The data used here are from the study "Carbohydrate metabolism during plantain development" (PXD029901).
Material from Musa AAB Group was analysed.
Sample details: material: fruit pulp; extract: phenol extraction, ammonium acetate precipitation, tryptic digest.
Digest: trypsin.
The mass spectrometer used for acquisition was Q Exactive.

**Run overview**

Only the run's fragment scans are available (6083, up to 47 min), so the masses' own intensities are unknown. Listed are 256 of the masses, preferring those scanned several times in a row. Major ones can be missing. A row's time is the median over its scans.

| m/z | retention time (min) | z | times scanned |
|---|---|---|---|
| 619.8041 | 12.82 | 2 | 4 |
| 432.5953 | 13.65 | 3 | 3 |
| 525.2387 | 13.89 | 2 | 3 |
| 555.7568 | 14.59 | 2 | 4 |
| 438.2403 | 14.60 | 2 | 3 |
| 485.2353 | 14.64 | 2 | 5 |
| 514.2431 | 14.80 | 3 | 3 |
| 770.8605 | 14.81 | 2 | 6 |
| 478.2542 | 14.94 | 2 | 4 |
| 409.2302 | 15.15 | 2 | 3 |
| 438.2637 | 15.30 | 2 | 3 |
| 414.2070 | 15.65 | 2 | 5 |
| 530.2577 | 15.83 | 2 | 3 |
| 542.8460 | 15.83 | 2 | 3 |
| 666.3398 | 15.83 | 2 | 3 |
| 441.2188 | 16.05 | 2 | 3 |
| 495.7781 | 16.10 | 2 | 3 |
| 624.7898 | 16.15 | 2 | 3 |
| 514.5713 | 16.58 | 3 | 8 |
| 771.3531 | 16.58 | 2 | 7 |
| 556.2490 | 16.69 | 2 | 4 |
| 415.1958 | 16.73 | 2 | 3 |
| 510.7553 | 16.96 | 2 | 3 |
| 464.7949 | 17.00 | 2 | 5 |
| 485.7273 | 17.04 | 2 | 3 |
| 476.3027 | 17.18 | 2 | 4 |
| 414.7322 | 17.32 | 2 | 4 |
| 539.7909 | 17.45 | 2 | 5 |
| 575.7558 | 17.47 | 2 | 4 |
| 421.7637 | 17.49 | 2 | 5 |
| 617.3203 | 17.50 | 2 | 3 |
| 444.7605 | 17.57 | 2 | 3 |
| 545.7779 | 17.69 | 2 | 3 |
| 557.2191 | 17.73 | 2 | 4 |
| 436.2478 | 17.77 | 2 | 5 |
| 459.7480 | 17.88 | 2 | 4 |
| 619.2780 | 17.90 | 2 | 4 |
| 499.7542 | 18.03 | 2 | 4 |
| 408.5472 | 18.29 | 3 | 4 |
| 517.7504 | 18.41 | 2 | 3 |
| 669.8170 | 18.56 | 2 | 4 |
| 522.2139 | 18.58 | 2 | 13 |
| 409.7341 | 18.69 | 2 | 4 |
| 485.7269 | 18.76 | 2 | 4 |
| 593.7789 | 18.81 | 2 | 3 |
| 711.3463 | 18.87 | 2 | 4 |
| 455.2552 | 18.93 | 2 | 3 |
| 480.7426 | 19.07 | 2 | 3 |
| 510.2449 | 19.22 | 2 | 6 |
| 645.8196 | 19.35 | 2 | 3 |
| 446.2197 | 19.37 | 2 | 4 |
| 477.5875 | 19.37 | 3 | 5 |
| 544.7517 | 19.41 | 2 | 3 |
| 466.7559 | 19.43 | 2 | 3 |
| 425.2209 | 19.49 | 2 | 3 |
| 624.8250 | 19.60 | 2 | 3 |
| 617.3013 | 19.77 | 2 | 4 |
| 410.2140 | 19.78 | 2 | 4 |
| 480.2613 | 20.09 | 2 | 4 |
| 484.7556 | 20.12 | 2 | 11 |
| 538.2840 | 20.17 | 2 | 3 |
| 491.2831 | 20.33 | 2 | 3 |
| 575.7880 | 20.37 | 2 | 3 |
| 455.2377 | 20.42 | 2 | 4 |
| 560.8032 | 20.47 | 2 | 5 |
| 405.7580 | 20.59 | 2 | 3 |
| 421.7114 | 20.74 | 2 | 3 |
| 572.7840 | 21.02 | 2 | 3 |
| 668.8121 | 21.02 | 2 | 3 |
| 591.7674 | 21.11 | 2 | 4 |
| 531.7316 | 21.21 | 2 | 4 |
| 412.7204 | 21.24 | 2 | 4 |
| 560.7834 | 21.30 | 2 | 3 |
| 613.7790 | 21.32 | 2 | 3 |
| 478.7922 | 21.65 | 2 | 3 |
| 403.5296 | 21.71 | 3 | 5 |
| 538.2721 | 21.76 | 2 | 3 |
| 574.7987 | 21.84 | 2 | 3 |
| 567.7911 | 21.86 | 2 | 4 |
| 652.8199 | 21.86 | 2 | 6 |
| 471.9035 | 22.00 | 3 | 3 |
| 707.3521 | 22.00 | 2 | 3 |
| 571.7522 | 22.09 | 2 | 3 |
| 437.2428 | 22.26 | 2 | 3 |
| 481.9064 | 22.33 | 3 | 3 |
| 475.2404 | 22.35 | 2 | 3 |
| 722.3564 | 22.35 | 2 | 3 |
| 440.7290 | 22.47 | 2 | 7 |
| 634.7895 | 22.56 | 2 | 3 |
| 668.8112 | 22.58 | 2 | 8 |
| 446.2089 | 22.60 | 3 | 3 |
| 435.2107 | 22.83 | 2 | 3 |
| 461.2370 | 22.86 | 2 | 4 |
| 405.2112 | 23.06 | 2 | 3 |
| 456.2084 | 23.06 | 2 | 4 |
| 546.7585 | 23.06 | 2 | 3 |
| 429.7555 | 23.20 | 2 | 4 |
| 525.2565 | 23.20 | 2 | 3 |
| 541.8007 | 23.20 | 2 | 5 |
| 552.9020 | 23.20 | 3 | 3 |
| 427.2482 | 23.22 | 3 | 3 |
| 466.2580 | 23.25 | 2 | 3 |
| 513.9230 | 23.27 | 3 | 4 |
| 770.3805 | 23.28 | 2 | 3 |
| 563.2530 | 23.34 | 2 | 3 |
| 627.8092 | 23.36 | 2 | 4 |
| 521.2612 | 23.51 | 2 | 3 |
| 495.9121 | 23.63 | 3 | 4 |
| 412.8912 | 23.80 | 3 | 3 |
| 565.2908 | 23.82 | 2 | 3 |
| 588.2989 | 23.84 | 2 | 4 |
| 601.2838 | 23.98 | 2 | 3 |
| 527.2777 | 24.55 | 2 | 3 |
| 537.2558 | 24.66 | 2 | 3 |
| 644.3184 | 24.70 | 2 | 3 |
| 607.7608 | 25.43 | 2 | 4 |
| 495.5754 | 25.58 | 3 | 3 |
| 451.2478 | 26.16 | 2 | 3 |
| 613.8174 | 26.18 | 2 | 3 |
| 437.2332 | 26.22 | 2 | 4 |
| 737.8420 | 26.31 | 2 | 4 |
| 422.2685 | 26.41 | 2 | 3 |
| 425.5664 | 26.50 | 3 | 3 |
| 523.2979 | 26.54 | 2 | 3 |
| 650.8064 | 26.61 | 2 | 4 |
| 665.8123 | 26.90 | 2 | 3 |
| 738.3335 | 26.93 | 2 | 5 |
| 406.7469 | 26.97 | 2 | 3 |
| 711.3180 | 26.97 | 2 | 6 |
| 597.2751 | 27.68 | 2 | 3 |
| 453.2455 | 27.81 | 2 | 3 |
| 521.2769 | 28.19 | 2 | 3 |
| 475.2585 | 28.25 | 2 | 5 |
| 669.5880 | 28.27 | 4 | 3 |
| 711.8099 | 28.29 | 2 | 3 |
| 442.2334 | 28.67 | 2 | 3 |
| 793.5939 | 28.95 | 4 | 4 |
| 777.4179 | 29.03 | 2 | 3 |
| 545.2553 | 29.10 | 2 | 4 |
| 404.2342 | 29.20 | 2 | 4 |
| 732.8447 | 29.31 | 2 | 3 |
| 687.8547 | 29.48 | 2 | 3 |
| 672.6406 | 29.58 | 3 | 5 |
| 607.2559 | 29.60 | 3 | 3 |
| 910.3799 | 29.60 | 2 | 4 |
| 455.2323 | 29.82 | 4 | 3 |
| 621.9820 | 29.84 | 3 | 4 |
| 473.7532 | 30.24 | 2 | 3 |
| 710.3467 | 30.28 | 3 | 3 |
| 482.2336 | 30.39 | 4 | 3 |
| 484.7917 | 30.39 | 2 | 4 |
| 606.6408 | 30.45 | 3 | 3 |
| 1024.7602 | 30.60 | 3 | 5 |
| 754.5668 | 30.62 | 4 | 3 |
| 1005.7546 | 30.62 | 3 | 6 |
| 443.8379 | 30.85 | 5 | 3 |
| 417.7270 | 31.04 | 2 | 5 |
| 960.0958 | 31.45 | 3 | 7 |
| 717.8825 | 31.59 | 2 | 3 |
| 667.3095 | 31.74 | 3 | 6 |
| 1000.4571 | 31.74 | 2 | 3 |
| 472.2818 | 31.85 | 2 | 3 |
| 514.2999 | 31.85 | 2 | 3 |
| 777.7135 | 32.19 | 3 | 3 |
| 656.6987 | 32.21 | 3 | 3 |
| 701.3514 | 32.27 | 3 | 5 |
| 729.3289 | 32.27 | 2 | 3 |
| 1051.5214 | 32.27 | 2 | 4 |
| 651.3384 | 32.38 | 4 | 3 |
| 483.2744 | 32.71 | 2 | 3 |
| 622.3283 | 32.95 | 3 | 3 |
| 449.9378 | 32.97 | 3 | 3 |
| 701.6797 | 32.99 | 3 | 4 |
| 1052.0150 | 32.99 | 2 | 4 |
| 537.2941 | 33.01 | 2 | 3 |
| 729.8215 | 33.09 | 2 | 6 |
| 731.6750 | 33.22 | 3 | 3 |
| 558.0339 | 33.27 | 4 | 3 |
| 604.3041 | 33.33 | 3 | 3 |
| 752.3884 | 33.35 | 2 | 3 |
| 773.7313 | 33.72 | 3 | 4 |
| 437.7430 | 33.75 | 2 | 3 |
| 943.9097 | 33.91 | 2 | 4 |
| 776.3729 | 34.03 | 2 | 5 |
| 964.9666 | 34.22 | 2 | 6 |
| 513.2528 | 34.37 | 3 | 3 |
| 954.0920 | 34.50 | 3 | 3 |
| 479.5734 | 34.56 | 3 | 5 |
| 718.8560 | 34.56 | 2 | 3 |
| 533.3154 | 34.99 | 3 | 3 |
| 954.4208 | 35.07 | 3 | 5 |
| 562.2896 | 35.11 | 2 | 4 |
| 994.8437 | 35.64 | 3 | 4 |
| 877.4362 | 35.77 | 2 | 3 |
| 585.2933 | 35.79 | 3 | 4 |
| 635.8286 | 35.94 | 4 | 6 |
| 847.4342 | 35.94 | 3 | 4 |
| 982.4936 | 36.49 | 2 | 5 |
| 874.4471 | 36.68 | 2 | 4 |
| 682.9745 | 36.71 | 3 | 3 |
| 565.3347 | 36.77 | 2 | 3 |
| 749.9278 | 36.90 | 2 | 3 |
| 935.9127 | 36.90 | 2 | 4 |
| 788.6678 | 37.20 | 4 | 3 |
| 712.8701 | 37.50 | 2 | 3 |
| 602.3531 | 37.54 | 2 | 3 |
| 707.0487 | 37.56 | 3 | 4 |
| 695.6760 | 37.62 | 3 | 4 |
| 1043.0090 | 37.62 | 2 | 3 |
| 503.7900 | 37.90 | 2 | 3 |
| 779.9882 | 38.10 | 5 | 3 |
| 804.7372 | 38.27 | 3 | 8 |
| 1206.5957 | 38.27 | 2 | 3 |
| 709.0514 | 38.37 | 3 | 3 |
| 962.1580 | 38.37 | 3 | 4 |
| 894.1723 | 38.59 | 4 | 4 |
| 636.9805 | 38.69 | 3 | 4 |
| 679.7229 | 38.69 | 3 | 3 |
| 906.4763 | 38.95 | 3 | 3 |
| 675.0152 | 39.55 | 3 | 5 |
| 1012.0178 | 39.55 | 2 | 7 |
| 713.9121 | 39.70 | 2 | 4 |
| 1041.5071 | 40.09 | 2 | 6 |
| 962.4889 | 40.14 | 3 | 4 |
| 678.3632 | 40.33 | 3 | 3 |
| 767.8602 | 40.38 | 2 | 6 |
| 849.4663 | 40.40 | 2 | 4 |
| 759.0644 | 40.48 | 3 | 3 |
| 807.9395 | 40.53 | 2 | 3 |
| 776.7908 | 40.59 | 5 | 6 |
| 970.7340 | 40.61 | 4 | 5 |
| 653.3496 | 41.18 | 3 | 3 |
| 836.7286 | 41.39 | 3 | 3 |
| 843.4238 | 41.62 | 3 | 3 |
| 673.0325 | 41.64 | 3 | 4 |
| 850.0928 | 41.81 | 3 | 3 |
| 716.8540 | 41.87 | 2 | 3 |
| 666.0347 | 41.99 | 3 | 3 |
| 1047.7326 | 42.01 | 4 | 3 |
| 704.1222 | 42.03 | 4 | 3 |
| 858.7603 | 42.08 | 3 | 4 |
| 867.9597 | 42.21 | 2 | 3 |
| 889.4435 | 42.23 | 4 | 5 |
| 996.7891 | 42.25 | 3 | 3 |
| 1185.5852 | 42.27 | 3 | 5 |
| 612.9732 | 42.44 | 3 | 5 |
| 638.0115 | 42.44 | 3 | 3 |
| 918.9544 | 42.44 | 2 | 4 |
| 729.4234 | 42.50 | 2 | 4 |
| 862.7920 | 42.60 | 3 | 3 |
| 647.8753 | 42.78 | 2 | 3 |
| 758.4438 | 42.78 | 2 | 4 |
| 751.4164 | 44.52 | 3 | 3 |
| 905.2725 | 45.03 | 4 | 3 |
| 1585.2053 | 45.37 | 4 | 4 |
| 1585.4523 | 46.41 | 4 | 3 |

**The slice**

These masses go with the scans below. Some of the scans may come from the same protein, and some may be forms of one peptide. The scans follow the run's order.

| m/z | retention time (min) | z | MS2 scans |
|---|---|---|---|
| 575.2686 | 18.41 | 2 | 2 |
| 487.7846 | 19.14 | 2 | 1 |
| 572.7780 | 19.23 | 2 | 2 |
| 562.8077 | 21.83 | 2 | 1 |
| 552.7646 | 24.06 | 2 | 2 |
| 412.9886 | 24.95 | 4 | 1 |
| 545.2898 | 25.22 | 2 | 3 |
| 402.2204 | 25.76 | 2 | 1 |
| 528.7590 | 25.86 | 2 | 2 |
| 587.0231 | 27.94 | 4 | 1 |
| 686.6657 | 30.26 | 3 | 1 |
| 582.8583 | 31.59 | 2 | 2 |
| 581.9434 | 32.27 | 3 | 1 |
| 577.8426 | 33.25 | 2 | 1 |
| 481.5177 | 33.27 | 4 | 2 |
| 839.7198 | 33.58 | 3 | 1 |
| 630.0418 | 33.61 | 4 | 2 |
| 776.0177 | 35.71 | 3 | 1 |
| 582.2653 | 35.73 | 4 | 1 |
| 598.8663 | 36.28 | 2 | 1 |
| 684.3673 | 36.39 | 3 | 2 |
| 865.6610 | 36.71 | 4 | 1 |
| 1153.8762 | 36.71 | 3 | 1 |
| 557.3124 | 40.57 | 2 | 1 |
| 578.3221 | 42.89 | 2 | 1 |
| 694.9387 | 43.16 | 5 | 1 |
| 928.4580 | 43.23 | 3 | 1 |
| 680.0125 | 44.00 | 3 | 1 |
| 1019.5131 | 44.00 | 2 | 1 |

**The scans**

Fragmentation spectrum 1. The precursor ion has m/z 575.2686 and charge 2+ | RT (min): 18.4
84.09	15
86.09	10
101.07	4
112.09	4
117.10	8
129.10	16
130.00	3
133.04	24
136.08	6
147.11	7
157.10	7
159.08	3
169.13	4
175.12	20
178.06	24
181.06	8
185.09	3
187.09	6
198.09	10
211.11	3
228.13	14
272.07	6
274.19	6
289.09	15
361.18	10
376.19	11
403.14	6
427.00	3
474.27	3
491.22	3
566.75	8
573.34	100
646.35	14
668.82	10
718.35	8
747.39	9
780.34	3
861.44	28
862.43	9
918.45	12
Candidates:
#1 C(+57.02)QNTATLGER (confidence 99%)
Assignments:
101.07	Imm-Q
112.09	Imm-R-NH3
133.04	a1
175.12	y1
272.07	b2-NH3
289.09	b2
361.18	y3
403.14	b3
474.27	y4
566.75	p-NH3++
646.35	y6
747.39	y7
861.44	y8

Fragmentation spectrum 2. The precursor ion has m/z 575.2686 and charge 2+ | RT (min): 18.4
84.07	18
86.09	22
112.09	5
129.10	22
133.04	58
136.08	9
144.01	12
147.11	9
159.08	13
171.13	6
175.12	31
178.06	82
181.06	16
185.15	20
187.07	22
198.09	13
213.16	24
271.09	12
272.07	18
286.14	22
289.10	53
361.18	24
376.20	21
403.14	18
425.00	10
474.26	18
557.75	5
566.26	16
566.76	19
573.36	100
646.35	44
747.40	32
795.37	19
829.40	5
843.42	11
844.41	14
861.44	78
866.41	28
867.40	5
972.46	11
Same precursor as scan 1 and at about the same time. Shared peaks include scan 1's b2, b3, y1, y3, y4, y6, y7 and y8.
Candidates:
#1 C(+57.02)QNTATLGER (confidence 99%)
Assignments:
112.09	Imm-R-NH3
133.04	a1
175.12	y1
187.07	int. GE
271.09	b2-H2O
272.07	b2-NH3
289.10	b2
361.18	y3
403.14	b3
474.26	y4
566.26	p-H2O++
566.76	p-NH3++
646.35	y6
747.40	y7
844.41	y8-NH3
861.44	y8
972.46	y9-NH3

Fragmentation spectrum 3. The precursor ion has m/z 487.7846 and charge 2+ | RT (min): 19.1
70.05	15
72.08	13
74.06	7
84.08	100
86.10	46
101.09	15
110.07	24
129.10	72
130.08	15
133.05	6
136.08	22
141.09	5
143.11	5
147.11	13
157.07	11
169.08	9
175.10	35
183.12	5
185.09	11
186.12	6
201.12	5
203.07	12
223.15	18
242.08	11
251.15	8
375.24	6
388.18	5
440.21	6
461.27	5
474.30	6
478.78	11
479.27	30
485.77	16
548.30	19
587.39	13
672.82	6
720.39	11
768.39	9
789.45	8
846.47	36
Candidates:
#1 KGSDLVTVR (confidence 99%)
Assignments:
72.08	Imm-V
74.06	Imm-T
86.10	Imm-L/I
186.12	b2
375.24	y3
388.18	b4
474.30	y4
478.78	p-H2O++
479.27	p-NH3++
587.39	y5
789.45	y7
846.47	y8

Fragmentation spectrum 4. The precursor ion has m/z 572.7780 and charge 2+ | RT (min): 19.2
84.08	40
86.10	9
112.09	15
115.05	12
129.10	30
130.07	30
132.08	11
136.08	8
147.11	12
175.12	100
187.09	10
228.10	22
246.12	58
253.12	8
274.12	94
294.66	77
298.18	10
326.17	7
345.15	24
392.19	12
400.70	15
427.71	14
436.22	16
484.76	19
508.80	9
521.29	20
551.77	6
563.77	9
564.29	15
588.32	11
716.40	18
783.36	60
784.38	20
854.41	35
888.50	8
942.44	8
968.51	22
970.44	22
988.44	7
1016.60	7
Candidates:
#1 SWAPDRQER (confidence 98%)
Assignments:
112.09	Imm-R-NH3
175.12	y1
246.12	a2
274.12	b2
294.66	y4++
345.15	b3
392.19	y6-NH3++
400.70	y6++
427.71	y7-NH3++
436.22	y7++
563.77	p-H2O++
588.32	y4
854.41	y7-NH3
942.44	a8
970.44	b8

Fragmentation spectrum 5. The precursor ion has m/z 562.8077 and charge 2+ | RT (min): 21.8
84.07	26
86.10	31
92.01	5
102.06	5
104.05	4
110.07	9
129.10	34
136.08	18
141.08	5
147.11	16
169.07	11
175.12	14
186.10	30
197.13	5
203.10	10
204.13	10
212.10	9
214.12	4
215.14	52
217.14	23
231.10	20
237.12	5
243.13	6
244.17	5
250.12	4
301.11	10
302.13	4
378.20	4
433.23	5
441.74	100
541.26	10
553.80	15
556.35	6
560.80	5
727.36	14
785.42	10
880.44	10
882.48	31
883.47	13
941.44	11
Candidates:
#1 ELPNDGRVPK (confidence 98%)
Assignments:
86.10	Imm-L/I
102.06	a1
147.11	y1
197.13	int. VP
212.10	int. PN
215.14	a2
243.13	b2
244.17	y2
433.23	y8-NH3++
441.74	y8++
553.80	p-H2O++
556.35	y5
785.42	y7
882.48	y8

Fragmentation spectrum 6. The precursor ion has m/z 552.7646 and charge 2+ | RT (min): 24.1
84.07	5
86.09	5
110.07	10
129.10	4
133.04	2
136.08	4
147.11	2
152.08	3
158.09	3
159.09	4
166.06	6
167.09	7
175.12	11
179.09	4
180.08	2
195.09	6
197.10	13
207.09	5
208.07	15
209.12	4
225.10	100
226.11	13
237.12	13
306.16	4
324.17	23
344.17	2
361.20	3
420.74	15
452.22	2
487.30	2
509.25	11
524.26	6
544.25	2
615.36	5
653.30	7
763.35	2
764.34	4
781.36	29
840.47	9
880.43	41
Candidates:
#1 SHVQEYWR (confidence 99%)
Assignments:
110.07	Imm-H
136.08	Imm-Y
158.09	y1-NH3
159.09	Imm-W
175.12	y1
197.10	a2
207.09	b2-H2O
225.10	b2
306.16	b3-H2O
324.17	b3
344.17	y2-NH3
361.20	y2
452.22	b4
509.25	y7++
524.26	y3
544.25	p-NH3++
653.30	y4
763.35	y5-H2O
764.34	y5-NH3
781.36	y5
880.43	y6

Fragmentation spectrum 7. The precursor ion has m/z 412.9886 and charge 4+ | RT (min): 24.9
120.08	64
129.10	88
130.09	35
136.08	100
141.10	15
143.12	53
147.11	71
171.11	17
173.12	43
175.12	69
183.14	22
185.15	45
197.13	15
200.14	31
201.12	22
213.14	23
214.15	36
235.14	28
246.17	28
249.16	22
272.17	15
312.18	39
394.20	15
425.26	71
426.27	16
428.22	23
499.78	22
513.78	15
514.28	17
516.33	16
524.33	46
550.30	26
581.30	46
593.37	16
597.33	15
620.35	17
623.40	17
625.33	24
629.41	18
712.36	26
Candidates:
#1 KGLC(+57.02)KPGDAVVVLHR (confidence 90%)
Assignments:
141.10	b3-H2O++
312.18	y2
425.26	y3
513.78	b10++
514.28	b10++ 13C
524.33	y4
623.40	y5

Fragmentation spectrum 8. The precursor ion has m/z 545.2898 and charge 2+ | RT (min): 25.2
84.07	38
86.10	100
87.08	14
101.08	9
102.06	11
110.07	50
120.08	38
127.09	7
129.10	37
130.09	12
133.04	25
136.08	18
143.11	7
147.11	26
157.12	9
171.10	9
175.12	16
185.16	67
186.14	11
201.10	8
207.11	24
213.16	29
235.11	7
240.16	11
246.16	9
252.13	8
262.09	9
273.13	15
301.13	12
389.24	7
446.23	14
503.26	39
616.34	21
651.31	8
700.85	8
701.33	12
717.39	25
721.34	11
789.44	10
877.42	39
Candidates:
#1 IVC(+57.02)TLGPSSR (confidence 99%)
Assignments:
86.10	Imm-L/I
133.04	Imm-C(cam)
175.12	y1
185.16	a2
213.16	b2
252.13	y5++
446.23	y4
503.26	y5
616.34	y6
717.39	y7
877.42	y8

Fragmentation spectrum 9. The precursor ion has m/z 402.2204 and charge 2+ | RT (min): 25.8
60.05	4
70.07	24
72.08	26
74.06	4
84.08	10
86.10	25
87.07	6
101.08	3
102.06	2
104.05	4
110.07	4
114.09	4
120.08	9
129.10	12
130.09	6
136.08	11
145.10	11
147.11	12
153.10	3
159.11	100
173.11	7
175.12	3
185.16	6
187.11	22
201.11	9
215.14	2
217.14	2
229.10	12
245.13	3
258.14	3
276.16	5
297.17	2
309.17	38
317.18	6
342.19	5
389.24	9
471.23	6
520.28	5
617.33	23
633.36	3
Candidates:
#1 SVPMLEK (confidence 99%)
Assignments:
60.05	a1
70.07	Imm-P
72.08	Imm-V
86.10	Imm-L/I
102.06	Imm-E
104.05	Imm-M
129.10	y1-H2O
130.09	y1-NH3
147.11	y1
159.11	a2
187.11	b2
217.14	int. ML-CO
229.10	int. PM
245.13	int. ML
258.14	y2-H2O
276.16	y2
309.17	y5++
342.19	int. PML
389.24	y3
471.23	int. PMLE
520.28	y4
617.33	y5

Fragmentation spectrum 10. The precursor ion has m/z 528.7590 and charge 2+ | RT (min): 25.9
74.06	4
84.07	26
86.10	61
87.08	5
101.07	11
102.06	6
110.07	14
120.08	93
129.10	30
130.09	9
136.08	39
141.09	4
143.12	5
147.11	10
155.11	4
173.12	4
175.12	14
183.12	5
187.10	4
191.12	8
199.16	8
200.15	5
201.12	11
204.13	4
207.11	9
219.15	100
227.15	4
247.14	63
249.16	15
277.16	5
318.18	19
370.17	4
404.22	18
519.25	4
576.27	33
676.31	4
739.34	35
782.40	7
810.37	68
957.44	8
Candidates:
#1 VFAYGDTQR (confidence 99%)
Assignments:
74.06	Imm-T
120.08	Imm-F
136.08	Imm-Y
175.12	y1
247.14	b2
318.18	b3
370.17	y6++
404.22	y3
519.25	y4
576.27	y5
739.34	y6
810.37	y7
957.44	y8

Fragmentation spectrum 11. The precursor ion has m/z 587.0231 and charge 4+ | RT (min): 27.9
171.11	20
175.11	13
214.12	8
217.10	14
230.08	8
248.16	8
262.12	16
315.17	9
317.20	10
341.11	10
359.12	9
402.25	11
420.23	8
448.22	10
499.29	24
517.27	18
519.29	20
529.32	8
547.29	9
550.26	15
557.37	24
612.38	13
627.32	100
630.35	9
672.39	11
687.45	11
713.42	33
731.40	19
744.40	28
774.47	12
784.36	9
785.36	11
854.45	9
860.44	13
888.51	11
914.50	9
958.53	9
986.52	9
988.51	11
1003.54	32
Candidates:
#1 FNFSHGTHEYHQETIDNLR (confidence 60%)
#2 FNFSHGTHEYHQETLDNLR (confidence 25%)
Leucine and isoleucine cannot be told apart here.
Assignments under the best match:
262.12	b2
402.25	y3
517.27	y4
550.26	y18++++
731.40	y6
860.44	y7
988.51	y8

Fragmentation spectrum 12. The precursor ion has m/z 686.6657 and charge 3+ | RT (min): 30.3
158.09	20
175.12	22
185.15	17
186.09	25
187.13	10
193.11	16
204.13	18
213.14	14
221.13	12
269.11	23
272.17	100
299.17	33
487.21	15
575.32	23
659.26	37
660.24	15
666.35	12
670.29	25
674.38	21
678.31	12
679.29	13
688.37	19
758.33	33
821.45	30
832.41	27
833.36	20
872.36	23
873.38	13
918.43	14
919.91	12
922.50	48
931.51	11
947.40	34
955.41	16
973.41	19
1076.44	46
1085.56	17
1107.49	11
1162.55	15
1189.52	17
Candidates:
#1 HMEGFGVNTYTFVNKEGK (confidence 99%)
Assignments:
204.13	y2
269.11	b2
487.21	b9++
575.32	y5
659.26	b6
674.38	y6
758.33	b7
821.45	y7
872.36	b8
922.50	y8
955.41	b9-H2O
973.41	b9
1085.56	y9

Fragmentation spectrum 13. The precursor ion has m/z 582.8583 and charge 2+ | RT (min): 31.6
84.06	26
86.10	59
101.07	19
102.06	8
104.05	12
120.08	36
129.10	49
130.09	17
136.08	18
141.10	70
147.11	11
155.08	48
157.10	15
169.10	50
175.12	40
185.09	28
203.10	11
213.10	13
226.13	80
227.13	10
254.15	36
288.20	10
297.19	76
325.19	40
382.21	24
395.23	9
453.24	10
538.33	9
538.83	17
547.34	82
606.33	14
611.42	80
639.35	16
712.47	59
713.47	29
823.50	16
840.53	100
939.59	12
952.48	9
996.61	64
Candidates:
#1 APGVQTPIILR (confidence 99%)
Assignments:
86.10	Imm-L/I
101.07	Imm-Q
141.10	a2
155.08	int. PG
169.10	b2
175.12	y1
254.15	int. PGV
288.20	y2
297.19	a4
325.19	b4
382.21	int. PGVQ
453.24	b5
538.33	y10-H2O++
538.83	y10-NH3++
547.34	y10++
611.42	y5
712.47	y6
823.50	y7-NH3
840.53	y7
939.59	y8
996.61	y9

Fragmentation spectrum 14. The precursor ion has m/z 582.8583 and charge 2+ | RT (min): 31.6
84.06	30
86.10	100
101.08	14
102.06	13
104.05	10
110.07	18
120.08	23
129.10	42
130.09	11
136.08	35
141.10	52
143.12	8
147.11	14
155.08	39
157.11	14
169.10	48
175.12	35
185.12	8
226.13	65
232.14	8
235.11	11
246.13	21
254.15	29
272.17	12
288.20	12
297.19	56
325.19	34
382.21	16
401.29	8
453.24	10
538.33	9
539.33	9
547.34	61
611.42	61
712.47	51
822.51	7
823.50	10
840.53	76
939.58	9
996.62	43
Same precursor as scan 13 and at about the same time. Recurring here: that scan's b5, y1, y2, y5, y6, y7, y9 and y10++.
Candidates:
#1 APGVQTPIILR (confidence 99%)
Assignments:
86.10	Imm-L/I
141.10	a2
155.08	int. PG
157.11	y1-H2O
169.10	b2
175.12	y1
254.15	int. PGV
288.20	y2
297.19	a4
325.19	b4
382.21	int. PGVQ
401.29	y3
453.24	b5
538.33	y10-H2O++
547.34	y10++
611.42	y5
712.47	y6
823.50	y7-NH3
840.53	y7
996.62	y9

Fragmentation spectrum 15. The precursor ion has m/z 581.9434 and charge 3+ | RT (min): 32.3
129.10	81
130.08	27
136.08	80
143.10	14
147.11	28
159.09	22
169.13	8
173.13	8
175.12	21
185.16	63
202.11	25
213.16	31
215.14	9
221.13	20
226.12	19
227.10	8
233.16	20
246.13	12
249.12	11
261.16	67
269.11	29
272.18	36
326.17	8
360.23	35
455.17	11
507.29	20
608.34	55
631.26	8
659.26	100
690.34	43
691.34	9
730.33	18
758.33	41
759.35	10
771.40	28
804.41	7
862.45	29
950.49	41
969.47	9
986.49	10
Against scan 12, this peptide measures about 314.17 Da lighter. Recurring here: that scan's b2, b6 and b7. Moved by the same mass: that scan's y5 to 261.16 (y2 here), y7 to 507.29 (y4 here), y8 to 608.34 (y5 here), y9 to 771.40 (y6 here).
Candidates:
#1 HMEGFGVNTYTFVNK (confidence 99%)
Assignments:
129.10	y1-H2O
136.08	Imm-Y
147.11	y1
221.13	int. TF-CO
249.12	int. TF
261.16	y2
269.11	b2
360.23	y3
455.17	b4
507.29	y4
608.34	y5
659.26	b6
730.33	a7
758.33	b7
771.40	y6
969.47	y8-NH3
986.49	y8

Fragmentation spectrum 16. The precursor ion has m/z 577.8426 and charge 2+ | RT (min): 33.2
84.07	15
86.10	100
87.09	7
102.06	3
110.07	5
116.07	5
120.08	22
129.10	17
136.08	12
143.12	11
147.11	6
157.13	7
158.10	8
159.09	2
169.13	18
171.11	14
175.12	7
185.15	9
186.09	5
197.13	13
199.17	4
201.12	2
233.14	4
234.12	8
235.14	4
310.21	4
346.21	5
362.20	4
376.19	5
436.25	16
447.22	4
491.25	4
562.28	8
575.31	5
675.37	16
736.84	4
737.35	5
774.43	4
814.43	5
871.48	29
Candidates:
#1 GLIPVLAEGSAK (confidence 99%)
Assignments:
86.10	Imm-L/I
102.06	Imm-E
129.10	y1-H2O
143.12	a2
147.11	y1
169.13	int. PV-CO
171.11	b2
197.13	int. PV
201.12	y2-NH3
310.21	int. IPV
362.20	y4
436.25	y9++
491.25	y5
562.28	y6
675.37	y7
774.43	y8
871.48	y9

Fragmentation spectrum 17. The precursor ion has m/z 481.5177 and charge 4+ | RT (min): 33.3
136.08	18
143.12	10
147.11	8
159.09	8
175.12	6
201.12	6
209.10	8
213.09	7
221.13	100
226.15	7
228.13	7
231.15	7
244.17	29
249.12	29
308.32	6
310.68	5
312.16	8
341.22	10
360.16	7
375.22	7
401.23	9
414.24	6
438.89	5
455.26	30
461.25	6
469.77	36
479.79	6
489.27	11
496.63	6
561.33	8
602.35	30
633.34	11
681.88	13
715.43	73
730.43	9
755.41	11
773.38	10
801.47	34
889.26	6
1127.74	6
Candidates:
#1 DGIKFPDVIHAFKPNPK (confidence 99%)
Assignments:
147.11	y1
226.15	y2-H2O
228.13	y4++
244.17	y2
312.16	int. PDV
360.16	int. FPD
401.23	y7++
414.24	b4
455.26	y4
461.25	y8-NH3++
469.77	y8++
633.34	y11++
681.88	y12++
730.43	y6
755.41	y13++
773.38	b7
801.47	y7

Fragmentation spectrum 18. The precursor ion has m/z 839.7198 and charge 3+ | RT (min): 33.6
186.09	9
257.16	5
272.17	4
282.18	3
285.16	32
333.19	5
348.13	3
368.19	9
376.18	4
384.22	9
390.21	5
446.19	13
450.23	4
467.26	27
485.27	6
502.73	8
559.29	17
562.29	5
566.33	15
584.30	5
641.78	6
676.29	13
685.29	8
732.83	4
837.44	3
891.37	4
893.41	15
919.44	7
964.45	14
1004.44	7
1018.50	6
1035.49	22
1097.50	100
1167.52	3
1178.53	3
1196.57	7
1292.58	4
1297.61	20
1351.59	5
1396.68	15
Candidates:
#1 NHSHATQDLYDSIAAGNYPEWK (confidence 90%)
Assignments:
333.19	y2
446.19	b8++
502.73	b9++
559.29	y4
641.78	b11++
676.29	b12-H2O++
685.29	b12++
732.83	b13-H2O++
891.37	b8
893.41	y7
964.45	y8
1035.49	y9
1167.52	b10

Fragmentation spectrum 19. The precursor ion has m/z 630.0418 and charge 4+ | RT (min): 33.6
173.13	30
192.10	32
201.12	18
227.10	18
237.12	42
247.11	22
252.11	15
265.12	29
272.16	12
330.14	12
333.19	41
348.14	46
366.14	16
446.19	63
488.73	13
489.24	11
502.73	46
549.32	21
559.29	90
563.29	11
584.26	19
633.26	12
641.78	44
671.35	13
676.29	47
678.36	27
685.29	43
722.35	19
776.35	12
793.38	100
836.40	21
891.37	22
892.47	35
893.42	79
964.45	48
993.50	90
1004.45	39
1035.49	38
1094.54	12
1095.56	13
The same neutral mass as scan 18, in a different charge state and at about the same time. The peaks in common include scan 18's b9++, b11++, b12++, y2, y4, y7, y8 and y9.
Candidates:
#1 NHSHATQDLYDSIAAGNYPEWK (confidence 99%)
Assignments:
173.13	int. SI-CO
201.12	int. SI
227.10	int. PE
252.11	b2
265.12	b5-H2O++
333.19	y2
446.19	b8++
502.73	b9++
559.29	y4
584.26	b10++
633.26	b11-NH3++
641.78	b11++
676.29	b12-H2O++
685.29	b12++
722.35	y5
776.35	b7
836.40	y6
891.37	b8
893.42	y7
964.45	y8
1004.45	b9
1035.49	y9
Likely also present: YTTVDEFLNR, 2+, precursor 629.31. Ions: y4 549.32, y5 678.36, y6 793.38, y8 993.50, y9 1094.54

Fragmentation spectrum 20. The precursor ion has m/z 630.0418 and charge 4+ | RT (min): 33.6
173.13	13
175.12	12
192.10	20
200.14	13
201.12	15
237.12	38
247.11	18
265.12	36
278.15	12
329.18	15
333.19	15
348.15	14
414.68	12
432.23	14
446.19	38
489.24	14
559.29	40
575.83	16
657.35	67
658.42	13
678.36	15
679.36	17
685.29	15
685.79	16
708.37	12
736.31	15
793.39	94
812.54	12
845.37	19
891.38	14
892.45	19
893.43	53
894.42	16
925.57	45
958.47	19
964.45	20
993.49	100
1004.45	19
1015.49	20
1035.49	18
The same precursor as scan 19 and at about the same time. Shared peaks include scan 19's b8++, b9, b12++, y2, y4, y7, y8 and y9.
Candidates:
#1 NHSHATQDLYDSIAAGNYPEWK (confidence 90%)
Assignments:
265.12	b5-H2O++
333.19	y2
446.19	b8++
559.29	y4
685.29	b12++
891.38	b8
893.43	y7
964.45	y8
1004.45	b9
1035.49	y9

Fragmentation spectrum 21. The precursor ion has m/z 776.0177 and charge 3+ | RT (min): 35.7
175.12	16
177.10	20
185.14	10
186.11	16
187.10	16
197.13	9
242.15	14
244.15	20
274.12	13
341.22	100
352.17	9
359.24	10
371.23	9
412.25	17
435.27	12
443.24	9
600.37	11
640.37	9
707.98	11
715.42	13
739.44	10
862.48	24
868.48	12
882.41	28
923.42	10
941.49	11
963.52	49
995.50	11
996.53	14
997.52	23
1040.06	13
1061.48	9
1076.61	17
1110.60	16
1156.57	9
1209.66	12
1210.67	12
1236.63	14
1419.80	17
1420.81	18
Candidates:
#1 GFFEC(+57.02)THDVTHLTC(+57.02)ADFLR (confidence 90%)
Assignments:
175.12	y1
177.10	a2
352.17	b3
435.27	y3
707.98	y17+++
882.41	y7
923.42	y15++
995.50	y8
1061.48	y17++

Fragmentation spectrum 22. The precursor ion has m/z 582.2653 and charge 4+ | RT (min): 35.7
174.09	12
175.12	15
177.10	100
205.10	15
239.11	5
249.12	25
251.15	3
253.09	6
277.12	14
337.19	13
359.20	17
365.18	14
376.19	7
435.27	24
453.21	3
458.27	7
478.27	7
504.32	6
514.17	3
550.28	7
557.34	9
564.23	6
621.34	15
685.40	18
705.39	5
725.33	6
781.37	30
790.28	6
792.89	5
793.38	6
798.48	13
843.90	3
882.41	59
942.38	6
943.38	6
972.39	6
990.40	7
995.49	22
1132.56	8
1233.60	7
The same neutral mass as scan 21, at another charge and at about the same time. Shared peaks include scan 21's y1, y3, y7 and y8.
Candidates:
#1 GFFEC(+57.02)THDVTHLTC(+57.02)ADFLR (confidence 99%)
Assignments:
175.12	y1
177.10	a2
205.10	b2
239.11	int. TH
249.12	int. FE-CO
251.15	int. HL
253.09	int. HD
277.12	int. FE
435.27	y3
453.21	int. THDV
514.17	int. C(+57.02)THD
621.34	y5
781.37	y6
792.89	y13++
882.41	y7
995.49	y8
1132.56	y9
1233.60	y10

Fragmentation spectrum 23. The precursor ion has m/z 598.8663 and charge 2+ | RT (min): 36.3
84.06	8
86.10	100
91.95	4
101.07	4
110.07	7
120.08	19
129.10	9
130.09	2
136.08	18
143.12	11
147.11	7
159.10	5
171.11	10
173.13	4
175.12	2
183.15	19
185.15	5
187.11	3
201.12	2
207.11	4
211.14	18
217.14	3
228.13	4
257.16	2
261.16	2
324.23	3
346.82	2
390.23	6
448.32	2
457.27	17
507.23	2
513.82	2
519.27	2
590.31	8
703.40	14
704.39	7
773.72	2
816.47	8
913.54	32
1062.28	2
Candidates:
#1 GLIPLLAEGSVK (confidence 99%)
Assignments:
86.10	Imm-L/I
129.10	y1-H2O
130.09	y1-NH3
143.12	a2
147.11	y1
171.11	b2
183.15	int. IP-CO
187.11	int. SV
211.14	int. IP
324.23	int. LIP
390.23	y4
457.27	y9++
513.82	y10++
519.27	y5
590.31	y6
703.40	y7
816.47	y8
913.54	y9

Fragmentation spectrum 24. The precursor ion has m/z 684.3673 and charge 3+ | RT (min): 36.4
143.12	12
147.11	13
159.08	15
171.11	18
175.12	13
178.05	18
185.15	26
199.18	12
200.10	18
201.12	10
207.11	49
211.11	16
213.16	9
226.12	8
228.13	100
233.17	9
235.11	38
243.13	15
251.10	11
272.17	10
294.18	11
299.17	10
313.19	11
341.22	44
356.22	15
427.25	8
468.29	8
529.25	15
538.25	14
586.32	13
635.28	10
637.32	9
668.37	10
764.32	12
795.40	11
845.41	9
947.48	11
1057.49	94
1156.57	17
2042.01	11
Candidates: no reliable match

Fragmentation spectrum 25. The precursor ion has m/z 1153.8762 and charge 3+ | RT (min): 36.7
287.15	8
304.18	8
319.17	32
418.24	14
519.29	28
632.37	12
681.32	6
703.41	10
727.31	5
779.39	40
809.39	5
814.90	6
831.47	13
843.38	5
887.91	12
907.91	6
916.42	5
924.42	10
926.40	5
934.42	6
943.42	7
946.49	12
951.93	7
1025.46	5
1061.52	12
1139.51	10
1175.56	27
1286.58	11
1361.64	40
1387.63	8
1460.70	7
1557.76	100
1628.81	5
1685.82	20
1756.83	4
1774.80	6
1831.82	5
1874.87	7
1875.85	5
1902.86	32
Candidates:
#1 FRPSSSFDTNFTTTNAGAPVWNDDQALTVGSR (confidence 99%)
Assignments:
287.15	b2-NH3
304.18	b2
319.17	y3
418.24	y4
519.29	y5
632.37	y6
681.32	y12++
703.41	y7
779.39	y14++
809.39	b7
814.90	y15++
831.47	y8
843.38	b15-H2O++
887.91	b16++
907.91	b17-NH3++
916.42	b17++
924.42	b8
943.42	b18-NH3++
946.49	y9
951.93	b18++
1025.46	b9
1061.52	y10
1139.51	b10
1175.56	y11
1286.58	b11
1361.64	y12
1387.63	b12
1460.70	y13
1557.76	y14
1628.81	y15
1685.82	y16
1774.80	b16
1831.82	b17
1874.87	a18
1902.86	b18

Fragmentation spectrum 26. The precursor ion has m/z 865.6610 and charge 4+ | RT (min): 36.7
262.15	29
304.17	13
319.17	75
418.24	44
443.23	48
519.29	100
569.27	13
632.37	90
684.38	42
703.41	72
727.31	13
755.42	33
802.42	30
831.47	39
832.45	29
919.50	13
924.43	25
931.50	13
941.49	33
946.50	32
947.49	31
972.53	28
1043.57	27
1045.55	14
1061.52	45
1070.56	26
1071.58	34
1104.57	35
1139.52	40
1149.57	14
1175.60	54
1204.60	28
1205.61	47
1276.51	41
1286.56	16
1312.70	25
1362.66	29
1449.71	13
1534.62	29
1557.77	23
The same neutral mass as scan 25, at another charge and at about the same time. Recurring here: that scan's y4, y5, y6, y7, y8, y9, y10 and y14.
Candidates:
#1 FRPSSSFDTNFTTTNAGAPVWNDDQALTVGSR (confidence 90%)
Assignments:
262.15	y2
304.17	b2
319.17	y3
418.24	y4
519.29	y5
632.37	y6
703.41	y7
831.47	y8
924.43	b8
946.50	y9
1061.52	y10
1139.52	b10
1286.56	b11
1557.77	y14

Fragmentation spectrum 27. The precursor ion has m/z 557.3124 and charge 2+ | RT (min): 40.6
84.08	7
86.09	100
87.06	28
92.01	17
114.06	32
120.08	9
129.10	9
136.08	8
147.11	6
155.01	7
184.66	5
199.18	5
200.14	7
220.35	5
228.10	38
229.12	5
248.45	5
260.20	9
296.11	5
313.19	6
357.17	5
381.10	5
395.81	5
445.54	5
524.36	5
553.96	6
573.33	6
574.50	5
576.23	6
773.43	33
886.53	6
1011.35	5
Candidates:
#1 (+42.01)-ANIDIDGILK (confidence 99%)
Assignments:
84.08	Imm-K-NH3
86.09	Imm-L/I
87.06	Imm-N
114.06	b1
129.10	y1-H2O
147.11	y1
228.10	b2
229.12	int. ID
260.20	y2
313.19	a3
773.43	y7
886.53	y8

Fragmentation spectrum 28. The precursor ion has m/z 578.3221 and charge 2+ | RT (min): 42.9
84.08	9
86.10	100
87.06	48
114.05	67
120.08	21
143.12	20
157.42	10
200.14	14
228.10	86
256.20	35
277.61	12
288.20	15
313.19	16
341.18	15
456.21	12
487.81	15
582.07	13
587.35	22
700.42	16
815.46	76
Candidates:
#1 (+42.01)-ANIDIEGLLR (confidence 99%)
Assignments:
86.10	Imm-L/I
87.06	Imm-N
114.05	b1
228.10	b2
288.20	y2
313.19	a3
341.18	b3
456.21	b4
587.35	y5
700.42	y6
815.46	y7

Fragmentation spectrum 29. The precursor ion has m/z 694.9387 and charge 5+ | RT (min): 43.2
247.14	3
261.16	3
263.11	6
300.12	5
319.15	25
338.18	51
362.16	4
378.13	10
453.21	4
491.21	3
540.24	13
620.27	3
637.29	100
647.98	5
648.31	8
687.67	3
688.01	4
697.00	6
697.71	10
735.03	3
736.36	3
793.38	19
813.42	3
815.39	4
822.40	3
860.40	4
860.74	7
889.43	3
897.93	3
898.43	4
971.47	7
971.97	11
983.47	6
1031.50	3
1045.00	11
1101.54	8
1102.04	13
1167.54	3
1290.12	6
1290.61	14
Candidates:
#1 VFDFLSHHPESLHTFFFLFDDVGVPSDYR (confidence 99%)
Assignments:
247.14	b2
261.16	int. FL
300.12	int. PSD
319.15	y5++
338.18	y2
378.13	int. FDD
453.21	y3
491.21	int. LFDD
540.24	y4
620.27	y5-NH3
637.29	y5
647.98	b16+++
648.31	b16+++ 13C
697.00	b17+++
736.36	y6
793.38	y7
815.39	b14-H2O++
860.40	b21+++
860.74	b21+++ 13C
897.93	b15++
898.43	b15++ 13C
971.47	b16++
971.97	b16++ 13C
983.47	b8
1045.00	b17++
1101.54	b18++
1102.04	b18++ 13C

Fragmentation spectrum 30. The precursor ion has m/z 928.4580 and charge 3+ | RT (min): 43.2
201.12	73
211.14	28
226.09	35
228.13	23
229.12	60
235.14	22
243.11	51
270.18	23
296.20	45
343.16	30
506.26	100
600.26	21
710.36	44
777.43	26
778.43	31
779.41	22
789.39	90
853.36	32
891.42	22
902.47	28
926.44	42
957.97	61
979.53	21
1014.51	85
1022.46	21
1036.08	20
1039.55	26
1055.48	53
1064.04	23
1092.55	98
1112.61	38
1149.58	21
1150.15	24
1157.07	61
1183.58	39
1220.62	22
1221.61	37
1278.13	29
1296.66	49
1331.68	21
Candidates:
#1 VENQEGVINFDEILKETDSFMVAR (confidence 99%)
Assignments:
201.12	a2
228.13	int. IN
229.12	b2
343.16	b3
600.26	b5
710.36	y6
926.44	y8
957.97	y16++
1014.51	y17++
1055.48	y9
1064.04	y18++
1092.55	y19++
1157.07	y20++
1183.58	y10
1278.13	y22++
1296.66	y11

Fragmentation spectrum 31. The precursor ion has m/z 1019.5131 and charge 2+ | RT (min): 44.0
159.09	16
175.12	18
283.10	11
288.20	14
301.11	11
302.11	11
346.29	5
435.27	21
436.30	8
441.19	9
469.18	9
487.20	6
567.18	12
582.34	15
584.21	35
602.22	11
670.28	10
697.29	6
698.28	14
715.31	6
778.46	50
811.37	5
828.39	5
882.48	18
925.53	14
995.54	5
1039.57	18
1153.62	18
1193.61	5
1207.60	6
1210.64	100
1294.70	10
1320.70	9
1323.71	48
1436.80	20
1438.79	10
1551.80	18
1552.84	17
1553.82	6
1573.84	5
Candidates:
#1 EGNWDLLGNNFPVFFIR (confidence 99%)
Assignments:
159.09	Imm-W
175.12	y1
283.10	b3-H2O
288.20	y2
301.11	b3
302.11	int. WD
435.27	y3
469.18	b4-H2O
487.20	b4
582.34	y4
584.21	b5-H2O
602.22	b5
697.29	b6-H2O
698.28	b6-NH3
715.31	b6
778.46	y6
828.39	b7
925.53	y7
1039.57	y8
1153.62	y9
1193.61	y10-NH3
1210.64	y10
1323.71	y11
1436.80	y12

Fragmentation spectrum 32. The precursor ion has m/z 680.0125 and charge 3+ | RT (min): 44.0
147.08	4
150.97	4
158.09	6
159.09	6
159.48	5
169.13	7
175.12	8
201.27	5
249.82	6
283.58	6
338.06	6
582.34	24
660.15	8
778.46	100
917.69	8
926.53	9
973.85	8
Same neutral mass as scan 31, in a different charge state and at about the same time. Shared peaks include that scan's y1, y4 and y6.
Candidates:
#1 EGNWDLLGNNFPVFFIR (confidence 60%)
Assignments:
158.09	y1-NH3
159.09	Imm-W
175.12	y1
582.34	y4
778.46	y6

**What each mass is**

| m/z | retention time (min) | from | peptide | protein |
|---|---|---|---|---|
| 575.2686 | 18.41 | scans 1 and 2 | C(+57.02)QNTATLGER | Pyruvate kinase (A0A8D7FPY4) |
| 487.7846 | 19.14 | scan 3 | KGSDLVTVR | Pyruvate kinase (A0A8D7FPY4) |
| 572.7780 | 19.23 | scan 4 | SWAPDRQER | a variant or close relative of Catalase (A0A804HSM9) |
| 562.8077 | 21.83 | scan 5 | ELPNDGRVPK | Pyruvate kinase (A0A8D7FPY4) |
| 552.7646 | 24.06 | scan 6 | SHVQEYWR | Catalase (A0A804HSM9) |
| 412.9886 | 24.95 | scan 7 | KGLC(+57.02)KPGDAVVVLHR | a variant or close relative of Pyruvate kinase (A0A8D7FPY4) |
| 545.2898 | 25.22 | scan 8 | IVC(+57.02)TLGPSSR | Pyruvate kinase (A0A8D7FPY4) |
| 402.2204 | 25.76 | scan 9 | SVPMLEK | Pyruvate kinase (A0A8D7FPY4) |
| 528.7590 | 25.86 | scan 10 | VFAYGDTQR | Catalase (A0A804HSM9) |
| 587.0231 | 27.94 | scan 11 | FNFSHGTHEYHQETIDNLR (I or L uncertain) | Pyruvate kinase (A0A8D7FPY4) |
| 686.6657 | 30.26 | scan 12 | HMEGFGVNTYTFVNKEGK | Catalase (A0A804HSM9) |
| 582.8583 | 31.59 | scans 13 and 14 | APGVQTPIILR | Catalase (A0A804HSM9) |
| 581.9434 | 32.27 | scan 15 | HMEGFGVNTYTFVNK | Catalase (A0A804HSM9) |
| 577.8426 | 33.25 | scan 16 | GLIPVLAEGSAK | a variant or close relative of Pyruvate kinase (A0A8D7FPY4) |
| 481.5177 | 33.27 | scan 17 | DGIKFPDVIHAFKPNPK | Catalase (A0A804HSM9) |
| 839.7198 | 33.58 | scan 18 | NHSHATQDLYDSIAAGNYPEWK | Catalase (A0A804HSM9) |
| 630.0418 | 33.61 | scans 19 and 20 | NHSHATQDLYDSIAAGNYPEWK | Catalase (A0A804HSM9) |
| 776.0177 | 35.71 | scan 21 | GFFEC(+57.02)THDVTHLTC(+57.02)ADFLR | Catalase (A0A804HSM9) |
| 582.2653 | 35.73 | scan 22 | GFFEC(+57.02)THDVTHLTC(+57.02)ADFLR | Catalase (A0A804HSM9) |
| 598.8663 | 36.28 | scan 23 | GLIPLLAEGSVK | Pyruvate kinase (A0A8D7FPY4) |
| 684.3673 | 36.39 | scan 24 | unknown | - |
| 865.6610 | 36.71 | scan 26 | FRPSSSFDTNFTTTNAGAPVWNDDQALTVGSR | Catalase (A0A804HSM9) |
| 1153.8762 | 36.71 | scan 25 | FRPSSSFDTNFTTTNAGAPVWNDDQALTVGSR | Catalase (A0A804HSM9) |
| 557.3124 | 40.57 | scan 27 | (+42.01)-ANIDIDGILK | a variant or close relative of Pyruvate kinase (A0A8D7FPY4) |
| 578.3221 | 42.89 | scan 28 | (+42.01)-ANIDIEGLLR | a variant or close relative of Pyruvate kinase (A0A8D7FPY4) |
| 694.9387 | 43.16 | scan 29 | VFDFLSHHPESLHTFFFLFDDVGVPSDYR | Catalase (A0A804HSM9) |
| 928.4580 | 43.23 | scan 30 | VENQEGVINFDEILKETDSFMVAR | a variant or close relative of Pyruvate kinase (A0A8D7FPY4) |
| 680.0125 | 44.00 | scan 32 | EGNWDLLGNNFPVFFIR (uncertain) | Catalase (A0A804HSM9), if the peptide is right |
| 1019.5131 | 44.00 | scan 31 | EGNWDLLGNNFPVFFIR | Catalase (A0A804HSM9) |

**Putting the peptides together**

- Scans 1, 2, 3, 5, 7, 8, 9, 11, 16, 23, 27, 28 and 30: 12 peptides of Pyruvate kinase (GSMUA_61030.1, A0A8D7FPY4, Musa acuminata) or of its close relatives.
- Scans 4, 6, 10, 12, 13, 14, 15, 17, 18, 19, 20, 21, 22, 25, 26, 29 and 31: 12 peptides of Catalase (GSMUA_294610.1, A0A804HSM9, Musa acuminata) or of its close relatives. Scan 32 may belong here too.